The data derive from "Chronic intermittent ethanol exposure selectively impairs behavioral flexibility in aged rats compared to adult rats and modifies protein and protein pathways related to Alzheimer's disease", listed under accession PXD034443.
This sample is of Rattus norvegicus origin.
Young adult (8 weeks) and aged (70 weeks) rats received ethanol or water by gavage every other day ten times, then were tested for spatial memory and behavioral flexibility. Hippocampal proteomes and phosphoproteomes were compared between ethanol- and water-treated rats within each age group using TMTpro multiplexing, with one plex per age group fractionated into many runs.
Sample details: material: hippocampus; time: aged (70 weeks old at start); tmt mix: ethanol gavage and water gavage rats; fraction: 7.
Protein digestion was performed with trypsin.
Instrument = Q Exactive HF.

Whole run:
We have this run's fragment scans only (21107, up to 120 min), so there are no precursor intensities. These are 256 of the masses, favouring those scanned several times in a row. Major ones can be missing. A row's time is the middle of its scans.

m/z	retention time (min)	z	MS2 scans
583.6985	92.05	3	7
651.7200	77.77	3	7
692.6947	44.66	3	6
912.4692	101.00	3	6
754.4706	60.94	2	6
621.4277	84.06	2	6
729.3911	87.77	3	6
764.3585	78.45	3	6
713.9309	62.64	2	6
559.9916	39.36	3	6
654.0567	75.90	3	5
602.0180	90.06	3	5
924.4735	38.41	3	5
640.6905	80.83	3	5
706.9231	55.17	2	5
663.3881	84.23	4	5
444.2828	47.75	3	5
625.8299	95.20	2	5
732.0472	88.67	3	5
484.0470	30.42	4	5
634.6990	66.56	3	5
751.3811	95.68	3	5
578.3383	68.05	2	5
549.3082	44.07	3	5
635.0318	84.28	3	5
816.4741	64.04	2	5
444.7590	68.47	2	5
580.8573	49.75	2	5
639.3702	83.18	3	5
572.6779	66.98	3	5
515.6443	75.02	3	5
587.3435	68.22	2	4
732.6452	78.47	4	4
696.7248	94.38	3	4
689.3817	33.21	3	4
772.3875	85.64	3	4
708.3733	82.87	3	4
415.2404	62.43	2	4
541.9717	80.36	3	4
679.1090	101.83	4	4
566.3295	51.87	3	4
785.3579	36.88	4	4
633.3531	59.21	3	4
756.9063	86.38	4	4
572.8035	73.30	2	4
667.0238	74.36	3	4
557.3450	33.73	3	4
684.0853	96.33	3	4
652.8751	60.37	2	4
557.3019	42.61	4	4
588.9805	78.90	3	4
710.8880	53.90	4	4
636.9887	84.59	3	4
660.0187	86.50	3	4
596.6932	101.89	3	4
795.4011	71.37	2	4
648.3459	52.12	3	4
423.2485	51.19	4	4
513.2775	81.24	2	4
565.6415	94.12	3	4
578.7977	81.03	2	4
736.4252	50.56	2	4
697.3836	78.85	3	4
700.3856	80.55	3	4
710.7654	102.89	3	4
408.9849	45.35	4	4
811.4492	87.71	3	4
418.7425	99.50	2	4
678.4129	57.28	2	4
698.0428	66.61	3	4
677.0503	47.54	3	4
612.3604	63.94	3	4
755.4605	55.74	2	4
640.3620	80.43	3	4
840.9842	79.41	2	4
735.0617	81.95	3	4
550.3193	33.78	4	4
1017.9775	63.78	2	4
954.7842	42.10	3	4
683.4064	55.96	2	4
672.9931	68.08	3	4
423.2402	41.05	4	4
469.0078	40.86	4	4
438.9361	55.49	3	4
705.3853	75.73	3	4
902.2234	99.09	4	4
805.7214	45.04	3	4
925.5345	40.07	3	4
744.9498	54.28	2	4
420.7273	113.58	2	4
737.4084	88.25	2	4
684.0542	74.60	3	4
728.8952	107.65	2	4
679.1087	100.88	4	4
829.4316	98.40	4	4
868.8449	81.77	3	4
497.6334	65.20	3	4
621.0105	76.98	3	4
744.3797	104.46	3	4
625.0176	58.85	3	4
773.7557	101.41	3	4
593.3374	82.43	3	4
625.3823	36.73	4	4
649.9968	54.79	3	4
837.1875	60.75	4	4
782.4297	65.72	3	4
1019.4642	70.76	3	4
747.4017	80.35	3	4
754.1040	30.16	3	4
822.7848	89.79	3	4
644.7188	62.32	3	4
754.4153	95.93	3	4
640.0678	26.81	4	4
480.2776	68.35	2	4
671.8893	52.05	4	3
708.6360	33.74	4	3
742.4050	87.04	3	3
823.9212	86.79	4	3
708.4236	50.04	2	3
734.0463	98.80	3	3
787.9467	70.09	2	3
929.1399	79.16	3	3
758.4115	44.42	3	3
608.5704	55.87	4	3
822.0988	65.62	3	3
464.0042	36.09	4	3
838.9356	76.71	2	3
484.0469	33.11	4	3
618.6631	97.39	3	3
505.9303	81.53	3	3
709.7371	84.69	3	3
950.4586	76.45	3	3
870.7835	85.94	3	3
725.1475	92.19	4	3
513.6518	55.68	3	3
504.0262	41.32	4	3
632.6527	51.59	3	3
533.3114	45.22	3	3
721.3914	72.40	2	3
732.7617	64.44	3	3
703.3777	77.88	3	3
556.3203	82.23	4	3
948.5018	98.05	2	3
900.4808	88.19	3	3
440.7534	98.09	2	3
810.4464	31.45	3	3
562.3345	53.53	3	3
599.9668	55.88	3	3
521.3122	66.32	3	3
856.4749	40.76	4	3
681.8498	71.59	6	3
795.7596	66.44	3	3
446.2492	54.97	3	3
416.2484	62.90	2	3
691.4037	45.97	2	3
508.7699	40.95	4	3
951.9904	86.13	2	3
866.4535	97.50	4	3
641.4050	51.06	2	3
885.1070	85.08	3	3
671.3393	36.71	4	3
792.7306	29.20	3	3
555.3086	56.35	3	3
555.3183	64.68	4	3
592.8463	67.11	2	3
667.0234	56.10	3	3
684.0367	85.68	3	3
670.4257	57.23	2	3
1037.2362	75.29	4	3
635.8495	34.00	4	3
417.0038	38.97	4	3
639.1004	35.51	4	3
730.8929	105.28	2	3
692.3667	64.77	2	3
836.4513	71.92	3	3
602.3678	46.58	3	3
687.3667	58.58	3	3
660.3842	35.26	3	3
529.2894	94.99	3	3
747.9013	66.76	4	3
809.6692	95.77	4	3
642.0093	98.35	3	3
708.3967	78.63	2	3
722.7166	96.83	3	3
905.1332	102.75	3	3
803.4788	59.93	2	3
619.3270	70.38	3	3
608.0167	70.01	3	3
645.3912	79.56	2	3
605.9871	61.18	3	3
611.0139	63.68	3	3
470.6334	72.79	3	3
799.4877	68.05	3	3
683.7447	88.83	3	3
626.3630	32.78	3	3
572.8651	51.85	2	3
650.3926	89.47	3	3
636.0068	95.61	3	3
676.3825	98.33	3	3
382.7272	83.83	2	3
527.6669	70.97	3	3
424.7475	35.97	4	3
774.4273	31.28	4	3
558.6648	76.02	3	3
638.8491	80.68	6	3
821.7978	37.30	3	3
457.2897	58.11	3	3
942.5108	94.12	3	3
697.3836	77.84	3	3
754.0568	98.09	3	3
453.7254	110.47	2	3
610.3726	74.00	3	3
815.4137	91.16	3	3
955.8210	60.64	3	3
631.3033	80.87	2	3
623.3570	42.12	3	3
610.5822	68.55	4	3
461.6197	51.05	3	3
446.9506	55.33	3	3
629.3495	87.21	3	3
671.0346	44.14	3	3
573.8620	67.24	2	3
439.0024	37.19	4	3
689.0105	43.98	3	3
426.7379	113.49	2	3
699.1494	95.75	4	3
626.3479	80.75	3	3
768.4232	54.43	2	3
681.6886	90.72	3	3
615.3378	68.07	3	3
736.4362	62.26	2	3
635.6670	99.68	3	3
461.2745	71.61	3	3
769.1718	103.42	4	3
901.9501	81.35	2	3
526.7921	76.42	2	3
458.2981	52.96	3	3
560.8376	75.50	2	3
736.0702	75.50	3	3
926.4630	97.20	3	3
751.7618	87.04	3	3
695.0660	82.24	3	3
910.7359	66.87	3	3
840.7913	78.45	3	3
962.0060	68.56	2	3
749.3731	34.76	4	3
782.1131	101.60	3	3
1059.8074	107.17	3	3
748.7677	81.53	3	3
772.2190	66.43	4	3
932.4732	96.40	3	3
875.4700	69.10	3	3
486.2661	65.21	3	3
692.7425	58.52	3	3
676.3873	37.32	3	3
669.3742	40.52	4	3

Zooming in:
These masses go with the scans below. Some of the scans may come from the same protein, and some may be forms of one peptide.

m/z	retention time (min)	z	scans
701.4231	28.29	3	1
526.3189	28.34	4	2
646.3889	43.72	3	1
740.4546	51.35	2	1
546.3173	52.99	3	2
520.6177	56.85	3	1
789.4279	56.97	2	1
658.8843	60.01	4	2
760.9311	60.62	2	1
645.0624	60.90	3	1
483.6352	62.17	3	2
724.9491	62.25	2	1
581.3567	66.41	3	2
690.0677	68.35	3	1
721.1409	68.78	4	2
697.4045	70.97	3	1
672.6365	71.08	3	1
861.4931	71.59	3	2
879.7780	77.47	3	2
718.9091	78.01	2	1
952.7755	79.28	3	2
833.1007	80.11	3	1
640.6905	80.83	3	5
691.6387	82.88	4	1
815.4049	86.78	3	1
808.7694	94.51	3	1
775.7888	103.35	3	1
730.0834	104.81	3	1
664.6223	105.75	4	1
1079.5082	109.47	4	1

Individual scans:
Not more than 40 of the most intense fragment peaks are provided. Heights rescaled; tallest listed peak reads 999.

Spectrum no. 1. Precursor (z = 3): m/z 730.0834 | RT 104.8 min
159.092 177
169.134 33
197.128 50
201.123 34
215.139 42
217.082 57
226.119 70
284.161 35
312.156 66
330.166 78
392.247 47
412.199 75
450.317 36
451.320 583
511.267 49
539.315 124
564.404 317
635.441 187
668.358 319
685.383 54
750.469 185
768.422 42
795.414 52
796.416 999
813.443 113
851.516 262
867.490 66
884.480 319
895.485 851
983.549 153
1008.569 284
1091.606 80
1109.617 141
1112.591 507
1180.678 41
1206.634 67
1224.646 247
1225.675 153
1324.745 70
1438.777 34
Fragment matches:
451.320 → y1
564.404 → y2
635.441 → y3
750.469 → y4
851.516 → y5
1180.678 → y8
392.247 → b1
539.315 → b2
668.358 → b3
796.416 → b4
895.485 → b5
1008.569 → b6
1109.617 → b7
1224.646 → b8
1438.777 → b10
1091.606 → b7-H2O
1206.634 → b8-H2O
768.422 → a4
867.490 → a5
197.128 → internal LT-H2O
215.139 → internal LT
217.082 → internal TD
312.156 → internal LTD-H2O
330.166 → internal LTD
Suggested sequence: (tmtpro)-SFEQVLTDITDAIK(tmtpro)
How sure: 0.99
Protein: Serine/threonine-protein kinase DCLK1 (Dclk1, A0A8I5ZWQ8)

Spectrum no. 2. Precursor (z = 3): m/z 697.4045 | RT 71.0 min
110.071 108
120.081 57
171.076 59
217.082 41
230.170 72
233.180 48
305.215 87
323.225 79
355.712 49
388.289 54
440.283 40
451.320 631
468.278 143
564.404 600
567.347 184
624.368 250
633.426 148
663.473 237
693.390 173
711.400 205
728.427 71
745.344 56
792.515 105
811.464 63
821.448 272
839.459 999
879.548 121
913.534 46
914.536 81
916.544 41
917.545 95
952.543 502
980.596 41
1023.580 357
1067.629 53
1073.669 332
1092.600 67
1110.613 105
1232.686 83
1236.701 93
Fragment matches:
451.320 → y1
564.404 → y2
663.473 → y3
792.515 → y4
879.548 → y5
980.596 → y6
1067.629 → y7
468.278 → b1
567.347 → b2
624.368 → b3
711.400 → b4
839.459 → b5
952.543 → b6
1023.580 → b7
1110.613 → b8
693.390 → b4-H2O
821.448 → b5-H2O
1092.600 → b8-H2O
811.464 → a5
217.082 → internal SE
305.215 → whole tag
Suggested sequence: (tmtpro)-YVGSQLASTSEVLK(tmtpro)
How sure: 0.99
Protein: von Willebrand factor (Vwf, F1M957)

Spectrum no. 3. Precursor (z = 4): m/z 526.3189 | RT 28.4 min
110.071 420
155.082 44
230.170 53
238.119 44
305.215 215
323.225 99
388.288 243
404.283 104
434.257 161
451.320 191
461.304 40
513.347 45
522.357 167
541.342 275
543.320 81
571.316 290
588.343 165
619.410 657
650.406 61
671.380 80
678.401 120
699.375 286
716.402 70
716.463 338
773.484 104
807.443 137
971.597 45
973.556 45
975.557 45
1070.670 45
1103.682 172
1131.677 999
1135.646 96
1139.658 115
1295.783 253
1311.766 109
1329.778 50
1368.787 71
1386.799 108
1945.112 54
Fragment matches:
451.320 → y1
522.357 → y2
619.410 → y3
716.463 → y4
773.484 → y5
434.257 → b1
571.316 → b2
699.375 → b3
1131.677 → b4
1329.778 → b6
1386.799 → b7
1311.766 → b6-H2O
1368.787 → b7-H2O
543.320 → a2
671.380 → a3
1103.682 → a4
155.082 → internal GP
110.071 → imm H
305.215 → whole tag
Suggested sequence: (tmtpro)-EHQK(tmtpro)PTGPPAK(tmtpro)
How sure: 0.99
Protein: Allograft inflammatory factor 1 (Aif1, P55009)

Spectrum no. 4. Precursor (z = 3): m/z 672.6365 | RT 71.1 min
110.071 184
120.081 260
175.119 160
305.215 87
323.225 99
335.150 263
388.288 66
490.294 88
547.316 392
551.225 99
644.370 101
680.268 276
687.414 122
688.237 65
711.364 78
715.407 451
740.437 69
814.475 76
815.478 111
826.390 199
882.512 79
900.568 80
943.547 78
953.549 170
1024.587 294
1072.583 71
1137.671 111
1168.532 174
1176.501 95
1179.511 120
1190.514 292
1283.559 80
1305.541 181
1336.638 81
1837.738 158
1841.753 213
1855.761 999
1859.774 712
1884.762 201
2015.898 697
Fragment matches:
175.119 → y1
335.150 → y2
551.225 → y4
680.268 → y5
1168.532 → y9
1305.541 → y10
711.364 → b3
1336.638 → b8
2015.898 → p
120.081 → imm F
305.215 → whole tag
Suggested sequence: (tmtpro)-YQDDFLLDESEC(cam)R plus a sodium ion in place of a proton (+21.982 Da), site not determined
How sure: 0.90
Protein: Serine/threonine-protein kinase DCLK1 (Dclk1, A0A8I5ZWQ8)

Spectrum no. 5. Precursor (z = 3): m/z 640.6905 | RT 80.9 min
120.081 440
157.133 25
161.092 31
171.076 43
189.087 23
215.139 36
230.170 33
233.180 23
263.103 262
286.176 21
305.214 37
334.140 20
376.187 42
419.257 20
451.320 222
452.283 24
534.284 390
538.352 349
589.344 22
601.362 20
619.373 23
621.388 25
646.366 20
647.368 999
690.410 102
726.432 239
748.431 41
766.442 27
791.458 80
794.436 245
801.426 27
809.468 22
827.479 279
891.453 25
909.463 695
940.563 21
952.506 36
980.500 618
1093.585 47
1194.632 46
Fragment matches:
451.320 → y1
538.352 → y2
726.432 → y4
827.479 → y5
940.563 → y6
419.257 → b2
534.284 → b3
647.368 → b4
794.436 → b5
909.463 → b6
980.500 → b7
1093.585 → b8
1194.632 → b9
621.388 → y3-H2O
809.468 → y5-H2O
891.453 → b6-H2O
619.373 → a4
766.442 → a5
952.506 → a7
161.092 → internal TS-CO
171.076 → internal TS-H2O
189.087 → internal TS
215.139 → internal IT
263.103 → internal FD
286.176 → internal AIT
334.140 → internal FDA
376.187 → internal DLF
120.081 → imm F
305.214 → whole tag
Suggested sequence: (tmtpro)-GGDLFDAITSTSK(tmtpro)
How sure: 0.98
Protein: Serine/threonine-protein kinase DCLK1 (Dclk1, A0A8I5ZWQ8)

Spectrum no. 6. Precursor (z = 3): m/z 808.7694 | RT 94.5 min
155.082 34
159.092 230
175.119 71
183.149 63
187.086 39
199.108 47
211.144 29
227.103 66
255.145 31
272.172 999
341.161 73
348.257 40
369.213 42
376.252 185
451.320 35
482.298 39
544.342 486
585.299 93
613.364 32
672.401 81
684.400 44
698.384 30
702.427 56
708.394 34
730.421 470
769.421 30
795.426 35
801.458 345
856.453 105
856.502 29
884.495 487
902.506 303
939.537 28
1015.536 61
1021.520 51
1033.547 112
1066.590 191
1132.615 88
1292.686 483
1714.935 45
Fragment matches:
175.119 → y1
272.172 → y2
585.299 → y5
698.384 → y6
769.421 → y7
856.453 → y8
1066.590 → y10
1292.686 → y12
376.252 → b1
544.342 → b3
730.421 → b4
801.458 → b5
902.506 → b6
1033.547 → b7
1132.615 → b8
255.145 → y2-NH3
884.495 → b6-H2O
1015.536 → b7-H2O
348.257 → a1
702.427 → a4
183.149 → internal PI-CO
199.108 → internal PT
211.144 → internal PI
227.103 → internal PE
369.213 → internal PISA
482.298 → internal PISAL
159.092 → imm W
Suggested sequence: (tmtpro)-APAWATMVPEPISALPTDPR
How sure: 0.99
Protein: Rho GTPase activating protein 23 (Arhgap23, F1M2D4)

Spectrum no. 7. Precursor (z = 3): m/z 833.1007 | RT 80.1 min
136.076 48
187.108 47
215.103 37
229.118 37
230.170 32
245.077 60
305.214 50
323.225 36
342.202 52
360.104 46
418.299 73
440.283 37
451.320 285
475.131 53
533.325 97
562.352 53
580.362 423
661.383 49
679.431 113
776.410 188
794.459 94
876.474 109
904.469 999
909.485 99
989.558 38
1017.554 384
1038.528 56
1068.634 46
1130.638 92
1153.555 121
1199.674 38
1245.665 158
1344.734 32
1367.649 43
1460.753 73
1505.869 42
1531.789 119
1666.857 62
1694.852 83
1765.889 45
Fragment matches:
451.320 → y1
580.362 → y2
679.431 → y3
794.459 → y4
909.485 → y5
1038.528 → y6
1153.555 → y7
1367.649 → y9
418.299 → b1
533.325 → b2
661.383 → b3
776.410 → b4
904.469 → b6
1017.554 → b7
1130.638 → b8
1245.665 → b9
1344.734 → b10
562.352 → y2-H2O
876.474 → a6
989.558 → a7
187.108 → internal DV-CO
215.103 → internal DV
229.118 → internal LD
245.077 → internal DE
342.202 → internal ILD
360.104 → internal DED
475.131 → internal DEDD
305.214 → whole tag
Suggested sequence: (tmtpro)-LDQDGAILDVDEDDVEK(tmtpro)
How sure: 0.75
Not ruled out: anything else (confidence 0.25)

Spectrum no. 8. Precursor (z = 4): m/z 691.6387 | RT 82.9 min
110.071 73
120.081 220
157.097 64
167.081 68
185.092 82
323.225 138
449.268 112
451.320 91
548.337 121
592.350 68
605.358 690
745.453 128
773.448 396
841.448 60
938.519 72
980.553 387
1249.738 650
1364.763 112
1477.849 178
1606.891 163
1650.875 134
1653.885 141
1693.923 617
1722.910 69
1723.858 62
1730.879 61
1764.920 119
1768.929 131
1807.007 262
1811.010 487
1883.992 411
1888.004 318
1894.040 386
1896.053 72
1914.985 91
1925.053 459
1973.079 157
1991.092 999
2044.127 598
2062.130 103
Fragment matches:
980.553 → y9
1249.738 → y11
1364.763 → y12
1477.849 → y13
1606.891 → y14
1693.923 → y15
1807.007 → y16
1894.040 → y17
1991.092 → y18
2062.130 → y19
449.268 → b2
548.337 → b3
605.358 → b4
773.448 → b6
938.519 → y17-H2O 2+
1973.079 → y18-H2O
2044.127 → y19-H2O
745.453 → a6
157.097 → internal VG
167.081 → internal PS-H2O
185.092 → internal PS
Suggested sequence: (tmtpro)-GSVGPAPSLSELDLRPPSPINLSR
How sure: 0.99
Protein: Proline-rich transmembrane protein 3 (Prrt3, D3ZWQ0)

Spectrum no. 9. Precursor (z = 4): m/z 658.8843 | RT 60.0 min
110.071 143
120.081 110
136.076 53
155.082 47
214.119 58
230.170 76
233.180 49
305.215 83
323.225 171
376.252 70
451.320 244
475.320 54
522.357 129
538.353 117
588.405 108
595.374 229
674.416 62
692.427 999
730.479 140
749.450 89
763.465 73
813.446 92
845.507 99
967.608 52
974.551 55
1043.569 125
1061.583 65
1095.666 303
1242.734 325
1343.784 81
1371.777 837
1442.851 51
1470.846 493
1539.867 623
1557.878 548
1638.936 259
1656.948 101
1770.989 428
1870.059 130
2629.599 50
Fragment matches:
451.320 → y1
538.353 → y2
595.374 → y3
692.427 → y4
763.465 → y5
967.608 → b3
1095.666 → b4
1242.734 → b5
1371.777 → b6
1470.846 → b7
1557.878 → b8
1656.948 → b9
1770.989 → b10
1870.059 → b11
674.416 → y4-H2O
845.507 → y6-NH3
1539.867 → b8-H2O
1638.936 → b9-H2O
1343.784 → a6
1442.851 → a7
155.082 → internal PG
214.119 → internal VN
120.081 → imm F
305.215 → whole tag
Suggested sequence: (tmtpro)-K(tmtpro)TEQFEVSVNVAPGSK(tmtpro)
How sure: 0.99
Protein: Inter alpha-trypsin inhibitor, heavy chain 4 (Itih4, F7EYF5)

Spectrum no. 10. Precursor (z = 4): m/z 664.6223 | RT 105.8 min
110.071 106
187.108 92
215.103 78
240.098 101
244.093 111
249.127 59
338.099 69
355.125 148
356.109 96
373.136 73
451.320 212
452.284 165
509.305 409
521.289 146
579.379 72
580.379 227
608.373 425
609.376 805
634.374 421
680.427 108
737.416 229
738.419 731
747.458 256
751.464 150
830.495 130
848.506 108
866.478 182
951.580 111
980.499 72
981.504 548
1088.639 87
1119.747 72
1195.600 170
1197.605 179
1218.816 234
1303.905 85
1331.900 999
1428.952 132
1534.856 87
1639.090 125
Fragment matches:
451.320 → y1
579.379 → y2
680.427 → y3
751.464 → y4
951.580 → y6
1088.639 → y7
1534.856 → y11
521.289 → b2
634.374 → b3
747.458 → b4
848.506 → b5
830.495 → b5-H2O
110.071 → imm H
Suggested sequence: (tmtpro)-ESLLTC(cam)LADLFHSIATQK(tmtpro)
How sure: 0.99
Protein: Ubiquitin carboxyl-terminal hydrolase 12 (Usp12, D0RB01)

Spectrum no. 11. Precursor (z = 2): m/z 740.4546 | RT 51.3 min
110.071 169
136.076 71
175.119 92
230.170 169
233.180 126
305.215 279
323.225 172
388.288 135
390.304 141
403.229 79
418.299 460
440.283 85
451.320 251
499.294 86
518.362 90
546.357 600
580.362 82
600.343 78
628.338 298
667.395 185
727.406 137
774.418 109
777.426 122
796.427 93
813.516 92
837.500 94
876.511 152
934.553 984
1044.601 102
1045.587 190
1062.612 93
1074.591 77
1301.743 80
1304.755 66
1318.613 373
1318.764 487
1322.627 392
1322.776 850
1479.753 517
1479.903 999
Fragment matches:
451.320 → y1
580.362 → y2
667.395 → y3
837.500 → y5
934.553 → y6
1062.612 → y7
418.299 → b1
546.357 → b2
813.516 → b5
1044.601 → y7-H2O
1045.587 → y7-NH3
390.304 → a1
518.362 → a2
1479.903 → p
305.215 → whole tag
Suggested sequence: (tmtpro)-LQPGLSEK(tmtpro)
How sure: 0.99
Protein: 5',3'-nucleotidase, mitochondrial (Nt5m, D4A5J2)

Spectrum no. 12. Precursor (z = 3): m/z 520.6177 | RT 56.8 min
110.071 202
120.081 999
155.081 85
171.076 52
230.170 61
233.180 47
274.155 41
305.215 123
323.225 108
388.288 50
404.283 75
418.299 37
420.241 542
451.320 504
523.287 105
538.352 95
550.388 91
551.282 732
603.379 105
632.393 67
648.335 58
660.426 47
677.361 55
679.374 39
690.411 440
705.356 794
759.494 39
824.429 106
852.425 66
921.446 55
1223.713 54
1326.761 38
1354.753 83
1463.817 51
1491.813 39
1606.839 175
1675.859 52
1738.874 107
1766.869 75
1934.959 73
Fragment matches:
451.320 → y1
538.352 → y2
420.241 → b1
551.282 → b2
648.335 → b3
705.356 → b4
852.425 → b5
603.379 → y3-H2O
690.411 → y4-H2O
921.446 → b6-H2O
523.287 → a2
677.361 → a4
824.429 → a5
155.081 → internal PG
171.076 → internal ST(-h2o)
120.081 → imm F
305.215 → whole tag
Suggested sequence: (tmtpro)-DMPGFST(-h2o)SK(tmtpro)
How sure: 0.85
Not ruled out: anything else (confidence 0.15)
Protein: Isovaleryl-CoA dehydrogenase, mitochondrial (Ivd, P12007)

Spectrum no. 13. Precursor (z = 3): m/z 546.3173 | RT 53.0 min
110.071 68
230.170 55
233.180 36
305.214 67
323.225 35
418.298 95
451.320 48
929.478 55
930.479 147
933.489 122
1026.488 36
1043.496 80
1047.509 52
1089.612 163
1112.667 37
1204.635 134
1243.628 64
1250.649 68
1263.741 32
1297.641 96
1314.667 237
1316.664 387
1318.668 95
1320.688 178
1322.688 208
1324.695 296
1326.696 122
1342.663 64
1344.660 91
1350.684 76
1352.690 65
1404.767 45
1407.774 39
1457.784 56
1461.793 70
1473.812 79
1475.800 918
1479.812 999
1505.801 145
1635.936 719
Fragment matches: no ion series assigned
Suggested sequence: unassigned

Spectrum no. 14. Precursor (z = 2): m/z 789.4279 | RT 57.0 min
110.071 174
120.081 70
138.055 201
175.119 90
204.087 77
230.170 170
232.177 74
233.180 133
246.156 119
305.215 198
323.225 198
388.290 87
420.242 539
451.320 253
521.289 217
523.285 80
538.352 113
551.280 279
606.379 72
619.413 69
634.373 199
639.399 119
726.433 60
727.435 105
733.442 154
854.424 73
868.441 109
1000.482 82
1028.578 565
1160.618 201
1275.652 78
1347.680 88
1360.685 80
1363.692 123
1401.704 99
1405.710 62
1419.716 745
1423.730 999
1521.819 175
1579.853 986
Compared with scan 12, the neutral mass is about 18.01 Da heavier. Shared peaks include that scan's b1, b2, y1 and y2.
Fragment matches:
451.320 → y1
538.352 → y2
639.399 → y3
726.433 → y4
420.242 → b1
551.280 → b2
523.285 → a2
120.081 → imm F
305.215 → whole tag
Suggested sequence: (tmtpro)-DMPGFSTSK(tmtpro)
How sure: 0.99
Protein: Isovaleryl-CoA dehydrogenase, mitochondrial (Ivd, P12007)

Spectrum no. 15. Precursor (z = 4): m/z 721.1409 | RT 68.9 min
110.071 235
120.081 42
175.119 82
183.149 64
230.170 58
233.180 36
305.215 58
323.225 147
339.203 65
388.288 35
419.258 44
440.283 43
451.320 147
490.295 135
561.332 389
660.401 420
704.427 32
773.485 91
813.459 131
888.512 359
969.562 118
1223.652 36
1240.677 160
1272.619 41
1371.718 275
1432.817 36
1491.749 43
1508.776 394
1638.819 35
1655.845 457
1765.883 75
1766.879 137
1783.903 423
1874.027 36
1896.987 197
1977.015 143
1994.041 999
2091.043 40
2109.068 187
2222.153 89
Fragment matches:
175.119 → y1
813.459 → y8
969.562 → y9
1240.677 → y12
1371.718 → y13
1508.776 → y14
1655.845 → y15
1783.903 → y16
1896.987 → y17
1994.041 → y18
2109.068 → y19
2222.153 → y20
419.258 → b1
490.295 → b2
561.332 → b3
660.401 → b4
773.485 → b5
888.512 → b6
1223.652 → y12-NH3
1491.749 → y14-NH3
1638.819 → y15-NH3
1765.883 → y16-H2O
1766.879 → y16-NH3
1977.015 → y18-NH3
2091.043 → y19-H2O
339.203 → internal PLQ
110.071 → imm H
120.081 → imm F
305.215 → whole tag
Suggested sequence: (tmtpro)-NAAVIDPLQFHMGVDRPGVTNVAR
How sure: 0.99
Protein: Ribosomal protein S6 kinase (Rps6ka5, D3ZY17)

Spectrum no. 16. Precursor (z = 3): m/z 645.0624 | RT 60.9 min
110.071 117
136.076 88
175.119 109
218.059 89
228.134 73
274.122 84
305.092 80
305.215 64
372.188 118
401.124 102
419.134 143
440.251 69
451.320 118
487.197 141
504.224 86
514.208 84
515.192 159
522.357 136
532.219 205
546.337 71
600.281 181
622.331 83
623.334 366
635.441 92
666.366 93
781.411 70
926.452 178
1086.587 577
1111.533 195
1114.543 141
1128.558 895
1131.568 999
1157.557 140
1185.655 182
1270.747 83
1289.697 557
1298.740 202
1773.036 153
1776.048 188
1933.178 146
Fragment matches:
451.320 → y1
522.357 → y2
635.441 → y3
1086.587 → b7
1185.655 → b8
1298.740 → b9
1270.747 → a9
1933.178 → p
305.215 → whole tag
Suggested sequence: (tmtpro)-LRDQGPDVLLAK(tmtpro)
How sure: 0.90
Protein: Inter alpha-trypsin inhibitor, heavy chain 4 (Itih4, F7EYF5)

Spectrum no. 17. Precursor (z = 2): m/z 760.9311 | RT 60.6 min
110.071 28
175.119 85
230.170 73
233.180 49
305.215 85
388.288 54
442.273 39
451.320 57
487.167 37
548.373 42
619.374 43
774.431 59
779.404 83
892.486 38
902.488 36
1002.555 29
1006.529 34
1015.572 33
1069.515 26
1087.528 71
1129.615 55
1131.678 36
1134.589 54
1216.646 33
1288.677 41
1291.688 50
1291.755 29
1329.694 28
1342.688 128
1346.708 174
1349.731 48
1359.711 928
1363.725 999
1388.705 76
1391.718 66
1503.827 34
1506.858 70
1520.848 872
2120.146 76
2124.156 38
Fragment matches:
175.119 → y1
902.488 → y7
1015.572 → y8
1129.615 → y9
619.374 → b3
779.404 → b4
892.486 → b5
1006.529 → b6
1134.589 → b7
1520.848 → p
305.215 → whole tag
Suggested sequence: (tmtpro)-SNLC(cam)INQIVR
How sure: 0.90
Protein: Isovaleryl-CoA dehydrogenase, mitochondrial (Ivd, P12007)

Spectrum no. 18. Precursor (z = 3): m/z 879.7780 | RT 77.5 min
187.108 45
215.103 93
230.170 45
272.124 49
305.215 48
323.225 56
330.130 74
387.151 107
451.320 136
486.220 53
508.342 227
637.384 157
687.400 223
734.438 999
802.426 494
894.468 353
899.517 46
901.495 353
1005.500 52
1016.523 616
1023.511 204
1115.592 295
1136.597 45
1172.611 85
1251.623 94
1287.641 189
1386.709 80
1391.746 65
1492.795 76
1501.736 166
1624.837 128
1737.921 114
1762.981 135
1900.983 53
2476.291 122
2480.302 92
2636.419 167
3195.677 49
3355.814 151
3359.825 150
Fragment matches:
451.320 → y1
508.342 → y2
637.384 → y3
734.438 → y4
894.468 → y5
1023.511 → y6
1136.597 → y7
1251.623 → y8
687.400 → b4
802.426 → b5
901.495 → b6
1016.523 → b7
1115.592 → b8
1172.611 → b9
1287.641 → b10
1386.709 → b11
1501.736 → b12
1005.500 → y6-H2O
187.108 → internal VD-CO
215.103 → internal VD
272.124 → internal DVG
330.130 → internal DVD
387.151 → internal DVGD
305.215 → whole tag
Suggested sequence: (tmtpro)-GPEVDVDVGDVDIEC(cam)PEGK(tmtpro)
How sure: 0.99
Protein: AHNAK nucleoprotein (Ahnak, A0ABK0LFP9)

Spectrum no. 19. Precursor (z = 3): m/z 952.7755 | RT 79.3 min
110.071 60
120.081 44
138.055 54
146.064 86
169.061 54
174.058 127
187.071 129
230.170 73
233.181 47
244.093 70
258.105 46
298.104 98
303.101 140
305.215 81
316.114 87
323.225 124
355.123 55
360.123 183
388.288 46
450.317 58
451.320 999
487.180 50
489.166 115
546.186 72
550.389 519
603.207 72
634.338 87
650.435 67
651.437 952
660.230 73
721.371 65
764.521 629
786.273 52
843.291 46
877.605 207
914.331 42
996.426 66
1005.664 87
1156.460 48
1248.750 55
Fragment matches:
451.320 → y1
550.389 → y2
651.437 → y3
764.521 → y4
877.605 → y5
1005.664 → y6
1248.750 → y9
174.058 → b1
303.101 → b2
360.123 → b3
489.166 → b4
546.186 → b5
603.207 → b6
660.230 → b7
786.273 → b9-H2O
843.291 → b10-H2O
914.331 → b11-H2O
146.064 → a1
169.061 → internal EG-H2O
187.071 → internal EG
244.093 → internal GEG
298.104 → internal EGE-H2O
316.114 → internal EGE
305.215 → whole tag
Suggested sequence: (ac)-MEGEGGGSGGAGTSGDSGDGGEQLLTVK(tmtpro)
How sure: 0.99
Protein: Ribosomal protein S6 kinase (Rps6ka5, D3ZY17)

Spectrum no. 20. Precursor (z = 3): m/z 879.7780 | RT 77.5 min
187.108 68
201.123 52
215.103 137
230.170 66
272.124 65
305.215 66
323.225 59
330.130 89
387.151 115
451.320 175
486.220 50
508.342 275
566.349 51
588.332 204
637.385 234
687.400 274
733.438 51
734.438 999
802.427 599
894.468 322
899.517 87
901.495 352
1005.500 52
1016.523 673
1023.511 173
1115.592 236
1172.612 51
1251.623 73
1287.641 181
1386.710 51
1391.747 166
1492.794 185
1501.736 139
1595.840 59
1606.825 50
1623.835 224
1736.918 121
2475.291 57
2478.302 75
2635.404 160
The same precursor as scan 18 and at about the same time. Shared peaks include scan 18's b12, y1, y2, y3, y4, y5, y6 and y8.
Fragment matches:
451.320 → y1
508.342 → y2
637.385 → y3
734.438 → y4
894.468 → y5
1023.511 → y6
1251.623 → y8
588.332 → b3
687.400 → b4
802.427 → b5
901.495 → b6
1016.523 → b7
1115.592 → b8
1172.612 → b9
1287.641 → b10
1386.710 → b11
1501.736 → b12
1005.500 → y6-H2O
187.108 → internal VD-CO
215.103 → internal VD
272.124 → internal DVG
330.130 → internal DVD
387.151 → internal DVGD
305.215 → whole tag
Suggested sequence: (tmtpro)-GPEVDVDVGDVDIEC(cam)PEGK(tmtpro)
How sure: 0.99
Protein: AHNAK nucleoprotein (Ahnak, A0ABK0LFP9)

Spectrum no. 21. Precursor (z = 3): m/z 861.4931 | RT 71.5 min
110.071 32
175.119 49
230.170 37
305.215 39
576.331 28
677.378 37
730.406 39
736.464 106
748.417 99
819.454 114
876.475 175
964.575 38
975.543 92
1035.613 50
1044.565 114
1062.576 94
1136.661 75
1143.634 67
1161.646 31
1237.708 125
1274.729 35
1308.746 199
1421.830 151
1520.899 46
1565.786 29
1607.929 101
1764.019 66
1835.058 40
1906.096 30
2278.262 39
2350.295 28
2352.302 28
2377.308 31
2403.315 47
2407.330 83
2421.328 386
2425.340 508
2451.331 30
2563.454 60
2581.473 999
Fragment matches:
175.119 → y1
736.464 → y3
964.575 → y5
1035.613 → y6
1136.661 → y7
1237.708 → y8
1308.746 → y9
1421.830 → y10
1520.899 → y11
1607.929 → y12
1764.019 → y14
1835.058 → y15
1906.096 → y16
576.331 → b3
677.378 → b4
748.417 → b5
819.454 → b6
876.475 → b7
975.543 → b8
1062.576 → b9
1161.646 → b10
1274.729 → b11
730.406 → b5-H2O
1044.565 → b9-H2O
1143.634 → b10-H2O
305.215 → whole tag
Suggested sequence: (tmtpro)-PSSTAAGVSVIATTALDK(tmtpro)ER
How sure: 0.99
Protein: Serine/threonine-protein kinase DCLK1 (Dclk1, A0A8I5ZWQ8)

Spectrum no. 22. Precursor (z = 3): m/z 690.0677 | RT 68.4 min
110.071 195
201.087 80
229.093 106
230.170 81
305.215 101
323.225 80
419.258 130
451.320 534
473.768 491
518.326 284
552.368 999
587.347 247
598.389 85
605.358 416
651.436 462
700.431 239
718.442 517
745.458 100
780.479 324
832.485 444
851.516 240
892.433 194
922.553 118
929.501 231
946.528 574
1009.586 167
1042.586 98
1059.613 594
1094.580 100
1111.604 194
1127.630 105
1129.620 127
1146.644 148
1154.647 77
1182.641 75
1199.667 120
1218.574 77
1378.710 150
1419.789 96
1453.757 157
Fragment matches:
451.320 → y1
552.368 → y2
651.436 → y3
780.479 → y4
851.516 → y5
922.553 → y6
1009.586 → y7
419.258 → b1
518.326 → b2
605.358 → b3
718.442 → b4
832.485 → b5
946.528 → b6
1059.613 → b7
1146.644 → b8
587.347 → b3-H2O
700.431 → b4-H2O
929.501 → b6-NH3
1042.586 → b7-NH3
1129.620 → b8-NH3
1199.667 → b9-H2O
201.087 → internal AE
229.093 → internal NN
305.215 → whole tag
Suggested sequence: (tmtpro)-NVSLNNLSAAEVTK(tmtpro)
How sure: 0.99
Protein: NADH dehydrogenase [ubiquinone] 1 alpha subcomplex subunit 2 (Ndufa2, D3ZS58)

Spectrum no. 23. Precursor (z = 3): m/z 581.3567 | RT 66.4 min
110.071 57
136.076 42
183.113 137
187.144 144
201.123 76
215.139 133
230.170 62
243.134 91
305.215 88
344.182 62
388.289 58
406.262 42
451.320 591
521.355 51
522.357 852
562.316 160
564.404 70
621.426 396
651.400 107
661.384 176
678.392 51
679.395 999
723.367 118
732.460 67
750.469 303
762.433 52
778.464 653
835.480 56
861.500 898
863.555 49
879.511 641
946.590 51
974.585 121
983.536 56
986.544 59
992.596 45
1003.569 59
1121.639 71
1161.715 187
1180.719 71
Fragment matches:
451.320 → y1
522.357 → y2
621.426 → y3
750.469 → y4
863.555 → y5
406.262 → b1
679.395 → b4
778.464 → b5
879.511 → b6
992.596 → b7
1121.639 → b8
732.460 → y4-H2O
946.590 → y6-H2O
562.316 → b3-H2O
661.384 → b4-H2O
861.500 → b6-H2O
974.585 → b7-H2O
651.400 → a4
183.113 → internal VT-H2O
187.144 → internal TL-CO
201.123 → internal VT
215.139 → internal TL
243.134 → internal LE
344.182 → internal TLE
305.215 → whole tag
Suggested sequence: (tmtpro)-TSSVVTLEVAK(tmtpro)
How sure: 0.99
Protein: Afadin (Afdn, O35889)

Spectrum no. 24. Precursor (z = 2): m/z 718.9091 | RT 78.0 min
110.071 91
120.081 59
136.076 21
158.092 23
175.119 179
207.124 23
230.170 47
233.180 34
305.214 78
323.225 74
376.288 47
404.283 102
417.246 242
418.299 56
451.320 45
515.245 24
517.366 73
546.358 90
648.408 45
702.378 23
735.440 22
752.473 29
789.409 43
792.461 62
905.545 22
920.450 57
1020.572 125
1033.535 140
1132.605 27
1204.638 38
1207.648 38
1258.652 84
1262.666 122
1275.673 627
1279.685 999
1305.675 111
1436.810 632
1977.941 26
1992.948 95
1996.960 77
Fragment matches:
175.119 → y1
417.246 → y3
702.378 → y6
789.409 → y7
920.450 → y8
1033.535 → y9
404.283 → b1
517.366 → b2
648.408 → b3
735.440 → b4
792.461 → b5
905.545 → b6
1020.572 → b7
158.092 → y1-NH3
515.245 → y4-NH3
376.288 → a1
1436.810 → p
305.214 → whole tag
Suggested sequence: (tmtpro)-VLMSGLDLER
How sure: 0.99
Protein: Isovaleryl-CoA dehydrogenase, mitochondrial (Ivd, P12007)

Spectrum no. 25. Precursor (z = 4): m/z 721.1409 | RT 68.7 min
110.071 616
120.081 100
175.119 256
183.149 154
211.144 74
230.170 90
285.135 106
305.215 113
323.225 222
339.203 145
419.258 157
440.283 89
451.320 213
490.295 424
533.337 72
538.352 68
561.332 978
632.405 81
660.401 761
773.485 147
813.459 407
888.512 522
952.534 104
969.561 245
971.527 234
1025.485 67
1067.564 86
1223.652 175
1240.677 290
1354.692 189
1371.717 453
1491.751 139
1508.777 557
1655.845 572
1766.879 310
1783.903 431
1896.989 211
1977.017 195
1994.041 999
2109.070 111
Same precursor as scan 15 and at about the same time. The peaks in common include that scan's y12, y13, y14, y15, y16, y17, y18 and y19.
Fragment matches:
175.119 → y1
813.459 → y8
969.561 → y9
1240.677 → y12
1371.717 → y13
1508.777 → y14
1655.845 → y15
1783.903 → y16
1896.989 → y17
1994.041 → y18
2109.070 → y19
419.258 → b1
490.295 → b2
561.332 → b3
660.401 → b4
773.485 → b5
888.512 → b6
952.534 → y9-NH3
1067.564 → y10-NH3
1223.652 → y12-NH3
1354.692 → y13-NH3
1491.751 → y14-NH3
1766.879 → y16-NH3
1977.017 → y18-NH3
533.337 → a3
632.405 → a4
183.149 → internal PL-CO
211.144 → internal PL
285.135 → internal FH
339.203 → internal PLQ
110.071 → imm H
120.081 → imm F
305.215 → whole tag
Suggested sequence: (tmtpro)-NAAVIDPLQFHMGVDRPGVTNVAR
How sure: 0.99
Protein: Ribosomal protein S6 kinase (Rps6ka5, D3ZY17)

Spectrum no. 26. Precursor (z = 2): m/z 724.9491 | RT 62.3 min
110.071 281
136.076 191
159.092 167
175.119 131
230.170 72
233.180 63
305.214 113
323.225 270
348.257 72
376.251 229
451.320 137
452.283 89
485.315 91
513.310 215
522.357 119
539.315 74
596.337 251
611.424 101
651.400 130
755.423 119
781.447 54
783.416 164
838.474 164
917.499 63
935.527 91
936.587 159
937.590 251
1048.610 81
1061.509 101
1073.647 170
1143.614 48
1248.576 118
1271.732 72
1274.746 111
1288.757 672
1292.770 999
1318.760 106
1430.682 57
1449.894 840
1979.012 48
Fragment matches:
175.119 → y1
611.424 → y5
936.587 → y8
1073.647 → y9
376.251 → b1
513.310 → b2
838.474 → b5
935.527 → b6
1048.610 → b7
348.257 → a1
485.315 → a2
110.071 → imm H
305.214 → whole tag
Suggested sequence: (tmtpro)-AHPDLPILIR
How sure: 0.99
Protein: NADH dehydrogenase [ubiquinone] 1 alpha subcomplex subunit 2 (Ndufa2, D3ZS58)

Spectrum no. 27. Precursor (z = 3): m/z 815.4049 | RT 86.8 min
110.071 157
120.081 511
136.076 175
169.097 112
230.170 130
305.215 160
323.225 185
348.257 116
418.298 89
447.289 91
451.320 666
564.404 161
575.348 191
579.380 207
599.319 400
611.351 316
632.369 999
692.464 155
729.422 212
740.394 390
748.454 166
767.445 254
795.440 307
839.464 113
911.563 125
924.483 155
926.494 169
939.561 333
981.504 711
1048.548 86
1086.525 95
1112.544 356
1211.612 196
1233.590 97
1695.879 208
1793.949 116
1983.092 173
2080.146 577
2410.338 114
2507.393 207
Fragment matches:
451.320 → y1
611.351 → y2
740.394 → y3
839.464 → y4
926.494 → y5
1086.525 → y6
1233.590 → y7
599.319 → b2
795.440 → b4
924.483 → b5
981.504 → b6
1112.544 → b7
1211.612 → b8
632.369 → b3-CH4SO
1048.548 → b7-CH4SO
767.445 → a4
120.081 → imm F
305.215 → whole tag
Suggested sequence: (tmtpro)-FM(ox)PVEGMVFC(cam)SVEC(cam)K(tmtpro)
How sure: 0.99
Protein: Testin (Tes, Q2LAP6)

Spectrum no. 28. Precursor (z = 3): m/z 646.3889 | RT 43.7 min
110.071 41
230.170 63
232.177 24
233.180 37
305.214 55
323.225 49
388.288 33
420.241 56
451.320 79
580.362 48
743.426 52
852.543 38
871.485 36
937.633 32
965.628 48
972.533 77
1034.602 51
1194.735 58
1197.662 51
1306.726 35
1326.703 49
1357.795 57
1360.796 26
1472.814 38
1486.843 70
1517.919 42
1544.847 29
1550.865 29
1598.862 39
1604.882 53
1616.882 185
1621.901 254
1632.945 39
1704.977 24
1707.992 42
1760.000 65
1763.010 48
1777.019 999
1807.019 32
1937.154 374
Fragment matches:
451.320 → y1
580.362 → y2
743.426 → y3
871.485 → y4
972.533 → y5
1517.919 → y7
420.241 → b1
852.543 → b2
965.628 → b3
1194.735 → b5
1357.795 → b6
1486.843 → b7
937.633 → a3
1937.154 → p
305.214 → whole tag
Suggested sequence: (tmtpro)-DK(tmtpro)ITQYEK(tmtpro)
How sure: 0.99
Protein: Eukaryotic translation initiation factor 3 subunit J (Eif3j, A0JPM9)

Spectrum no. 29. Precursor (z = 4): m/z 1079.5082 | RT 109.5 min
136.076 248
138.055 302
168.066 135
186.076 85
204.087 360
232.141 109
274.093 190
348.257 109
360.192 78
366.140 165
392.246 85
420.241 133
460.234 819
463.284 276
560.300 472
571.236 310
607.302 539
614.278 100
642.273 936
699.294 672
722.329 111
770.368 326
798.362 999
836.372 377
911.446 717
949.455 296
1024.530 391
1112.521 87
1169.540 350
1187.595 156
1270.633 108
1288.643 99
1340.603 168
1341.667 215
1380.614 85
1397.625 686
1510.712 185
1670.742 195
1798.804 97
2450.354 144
Fragment matches:
232.141 → y2
460.234 → y4
607.302 → y5
722.329 → y6
836.372 → y7
949.455 → y8
1112.521 → y9
1169.540 → y10
1340.603 → y12
1397.625 → y13
1510.712 → y14
1670.742 → y15
1798.804 → y16
420.241 → b1
571.236 → b2
642.273 → b3
699.294 → b4
798.362 → b5
911.446 → b6
1024.530 → b7
1187.595 → b8
1288.643 → b9
1270.633 → b9-H2O
1341.667 → b10-H2O
392.246 → a1
614.278 → a3
770.368 → a5
136.076 → imm Y
Suggested sequence: (tmtpro)-DC(triox)AGVILYTAEC(cam)ATQVALDGIQC(cam)LGGNGYINDFPMGR
How sure: 0.90
Protein: Isovaleryl-CoA dehydrogenase, mitochondrial (Ivd, P12007)

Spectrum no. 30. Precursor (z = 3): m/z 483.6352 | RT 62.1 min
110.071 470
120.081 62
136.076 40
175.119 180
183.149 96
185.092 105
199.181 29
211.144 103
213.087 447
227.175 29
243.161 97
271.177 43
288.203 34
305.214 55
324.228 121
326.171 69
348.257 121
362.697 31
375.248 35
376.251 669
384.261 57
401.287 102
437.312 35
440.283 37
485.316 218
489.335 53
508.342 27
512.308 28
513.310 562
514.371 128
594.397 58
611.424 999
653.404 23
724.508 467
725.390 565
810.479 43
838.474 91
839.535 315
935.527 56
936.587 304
The same neutral mass as scan 26, in a different charge state and at about the same time. Recurring here: scan 26's b1, b2, b5, b6, y1, y5 and y8.
Fragment matches:
175.119 → y1
288.203 → y2
401.287 → y3
514.371 → y4
611.424 → y5
724.508 → y6
839.535 → y7
936.587 → y8
376.251 → b1
513.310 → b2
725.390 → b4
838.474 → b5
935.527 → b6
271.177 → y2-NH3
384.261 → y3-NH3
594.397 → y5-NH3
348.257 → a1
485.316 → a2
810.479 → a5
183.149 → internal LP-CO
185.092 → internal PD-CO
199.181 → internal IL-CO
211.144 → internal LP
213.087 → internal PD
227.175 → internal IL
324.228 → internal LPI
326.171 → internal PDL
437.312 → internal LPIL
110.071 → imm H
305.214 → whole tag
Suggested sequence: (tmtpro)-AHPDLPILIR
How sure: 0.99
Protein: NADH dehydrogenase [ubiquinone] 1 alpha subcomplex subunit 2 (Ndufa2, D3ZS58)

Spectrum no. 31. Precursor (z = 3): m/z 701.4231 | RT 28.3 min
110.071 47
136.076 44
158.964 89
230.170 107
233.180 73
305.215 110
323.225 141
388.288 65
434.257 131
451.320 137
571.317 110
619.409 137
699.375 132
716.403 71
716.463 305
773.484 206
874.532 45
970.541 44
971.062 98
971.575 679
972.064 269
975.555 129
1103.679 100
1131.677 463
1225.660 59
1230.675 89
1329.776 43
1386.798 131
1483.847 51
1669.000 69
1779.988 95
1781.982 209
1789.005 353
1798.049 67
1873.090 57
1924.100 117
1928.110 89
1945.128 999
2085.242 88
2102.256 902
The same neutral mass as scan 3, at another charge and at about the same time. Shared peaks include that scan's b3, b4, b6, b7, y1, y3, y4 and y5.
Fragment matches:
451.320 → y1
619.409 → y3
716.463 → y4
773.484 → y5
874.532 → y6
971.575 → y7
1669.000 → y10
434.257 → b1
571.317 → b2
699.375 → b3
1131.677 → b4
1329.776 → b6
1386.798 → b7
1483.847 → b8
1103.679 → a4
2102.256 → p
110.071 → imm H
305.215 → whole tag
Suggested sequence: (tmtpro)-EHQK(tmtpro)PTGPPAK(tmtpro)
How sure: 0.99
Protein: Allograft inflammatory factor 1 (Aif1, P55009)

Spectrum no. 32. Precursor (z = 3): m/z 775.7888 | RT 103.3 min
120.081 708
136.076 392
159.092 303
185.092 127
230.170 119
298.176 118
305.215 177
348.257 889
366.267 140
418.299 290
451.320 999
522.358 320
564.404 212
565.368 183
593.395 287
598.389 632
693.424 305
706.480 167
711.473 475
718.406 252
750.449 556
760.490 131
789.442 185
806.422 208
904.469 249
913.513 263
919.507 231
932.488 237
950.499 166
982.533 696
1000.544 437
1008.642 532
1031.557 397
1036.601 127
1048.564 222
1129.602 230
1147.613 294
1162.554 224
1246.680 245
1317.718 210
Fragment matches:
451.320 → y1
598.389 → y2
711.473 → y3
1008.642 → y6
418.299 → b1
565.368 → b2
693.424 → b3
750.449 → b4
913.513 → b5
1000.544 → b6
1147.613 → b7
1246.680 → b8
1317.718 → b9
982.533 → b6-H2O
1129.602 → b7-H2O
185.092 → internal PS
298.176 → internal PSI
120.081 → imm F
136.076 → imm Y
305.215 → whole tag
Suggested sequence: (tmtpro)-LFQGYSFVAPSILFK(tmtpro)
How sure: 0.99
Protein: Ribosomal protein S6 kinase (Rps6ka5, D3ZY17)

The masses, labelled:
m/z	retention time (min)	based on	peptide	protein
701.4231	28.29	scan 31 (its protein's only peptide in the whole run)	(tmtpro)-EHQK(tmtpro)PTGPPAK(tmtpro)	Aif1 (rests on one peptide)
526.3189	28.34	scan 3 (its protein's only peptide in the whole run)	(tmtpro)-EHQK(tmtpro)PTGPPAK(tmtpro)	Aif1 (rests on one peptide)
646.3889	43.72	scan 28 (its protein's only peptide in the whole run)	(tmtpro)-DK(tmtpro)ITQYEK(tmtpro)	Eif3j (rests on one peptide)
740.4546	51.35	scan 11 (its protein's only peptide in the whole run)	(tmtpro)-LQPGLSEK(tmtpro)	Nt5m (rests on one peptide)
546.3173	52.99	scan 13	no label	-
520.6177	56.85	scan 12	(tmtpro)-DMPGFST(-h2o)SK(tmtpro)	Ivd
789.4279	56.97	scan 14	(tmtpro)-DMPGFSTSK(tmtpro)	Ivd
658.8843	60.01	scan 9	(tmtpro)-K(tmtpro)TEQFEVSVNVAPGSK(tmtpro)	Itih4
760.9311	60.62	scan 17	(tmtpro)-SNLC(cam)INQIVR	Ivd
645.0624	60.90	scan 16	(tmtpro)-LRDQGPDVLLAK(tmtpro)	Itih4
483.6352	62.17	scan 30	(tmtpro)-AHPDLPILIR	Ndufa2
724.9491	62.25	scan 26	(tmtpro)-AHPDLPILIR	Ndufa2
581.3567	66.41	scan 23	(tmtpro)-TSSVVTLEVAK(tmtpro)	Afdn
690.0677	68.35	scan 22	(tmtpro)-NVSLNNLSAAEVTK(tmtpro)	Ndufa2
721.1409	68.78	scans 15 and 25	(tmtpro)-NAAVIDPLQFHMGVDRPGVTNVAR	Rps6ka5
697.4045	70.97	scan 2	(tmtpro)-YVGSQLASTSEVLK(tmtpro)	Vwf
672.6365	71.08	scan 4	(tmtpro)-YQDDFLLDESEC(cam)R with a sodium ion in place of a proton (+21.982 Da) (unlocalised)	Dclk1
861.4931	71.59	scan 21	(tmtpro)-PSSTAAGVSVIATTALDK(tmtpro)ER	Dclk1
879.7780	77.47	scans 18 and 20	(tmtpro)-GPEVDVDVGDVDIEC(cam)PEGK(tmtpro)	Ahnak
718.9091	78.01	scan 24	(tmtpro)-VLMSGLDLER	Ivd
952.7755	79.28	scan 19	(ac)-MEGEGGGSGGAGTSGDSGDGGEQLLTVK(tmtpro)	Rps6ka5
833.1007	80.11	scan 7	(tmtpro)-LDQDGAILDVDEDDVEK(tmtpro) (uncertain)	-
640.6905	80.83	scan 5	(tmtpro)-GGDLFDAITSTSK(tmtpro)	Dclk1
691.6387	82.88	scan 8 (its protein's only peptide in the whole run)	(tmtpro)-GSVGPAPSLSELDLRPPSPINLSR	Prrt3 (rests on one peptide)
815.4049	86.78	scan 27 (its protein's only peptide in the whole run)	(tmtpro)-FM(ox)PVEGMVFC(cam)SVEC(cam)K(tmtpro)	Tes (rests on one peptide)
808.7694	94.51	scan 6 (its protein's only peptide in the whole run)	(tmtpro)-APAWATMVPEPISALPTDPR	Arhgap23 (rests on one peptide)
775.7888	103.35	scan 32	(tmtpro)-LFQGYSFVAPSILFK(tmtpro)	Rps6ka5
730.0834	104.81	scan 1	(tmtpro)-SFEQVLTDITDAIK(tmtpro)	Dclk1
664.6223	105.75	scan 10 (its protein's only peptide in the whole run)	(tmtpro)-ESLLTC(cam)LADLFHSIATQK(tmtpro)	Usp12 (rests on one peptide)
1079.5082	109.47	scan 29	(tmtpro)-DC(triox)AGVILYTAEC(cam)ATQVALDGIQC(cam)LGGNGYINDFPMGR	Ivd

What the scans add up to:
- Scans 1, 4, 5 and 21: 4 peptides of Serine/threonine-protein kinase DCLK1 (Dclk1, A0A8I5ZWQ8). These scans cover residues 212-225, 265-277, 486-498 and 691-710 of its 756 residues.
- Scans 9 and 16: 2 peptides of Inter alpha-trypsin inhibitor, heavy chain 4 (Itih4, F7EYF5). These scans cover residues 124-139 and 497-508 of its 933 residues.
- Scans 12, 14, 17, 24 and 29: 4 peptides of Isovaleryl-CoA dehydrogenase, mitochondrial (Ivd, P12007). These scans cover residues 131-140, 231-239, 276-285 and 357-393 of its 424 residues.
- Scans 15, 19, 25 and 32: 3 peptides of Ribosomal protein S6 kinase (Rps6ka5, D3ZY17). These scans cover residues 1-28, 399-413 and 415-438 of its 827 residues.
- Scans 22, 26 and 30: 2 peptides of NADH dehydrogenase [ubiquinone] 1 alpha subcomplex subunit 2 (Ndufa2, D3ZS58). These scans cover residues 46-55 and 75-88 of its 98 residues.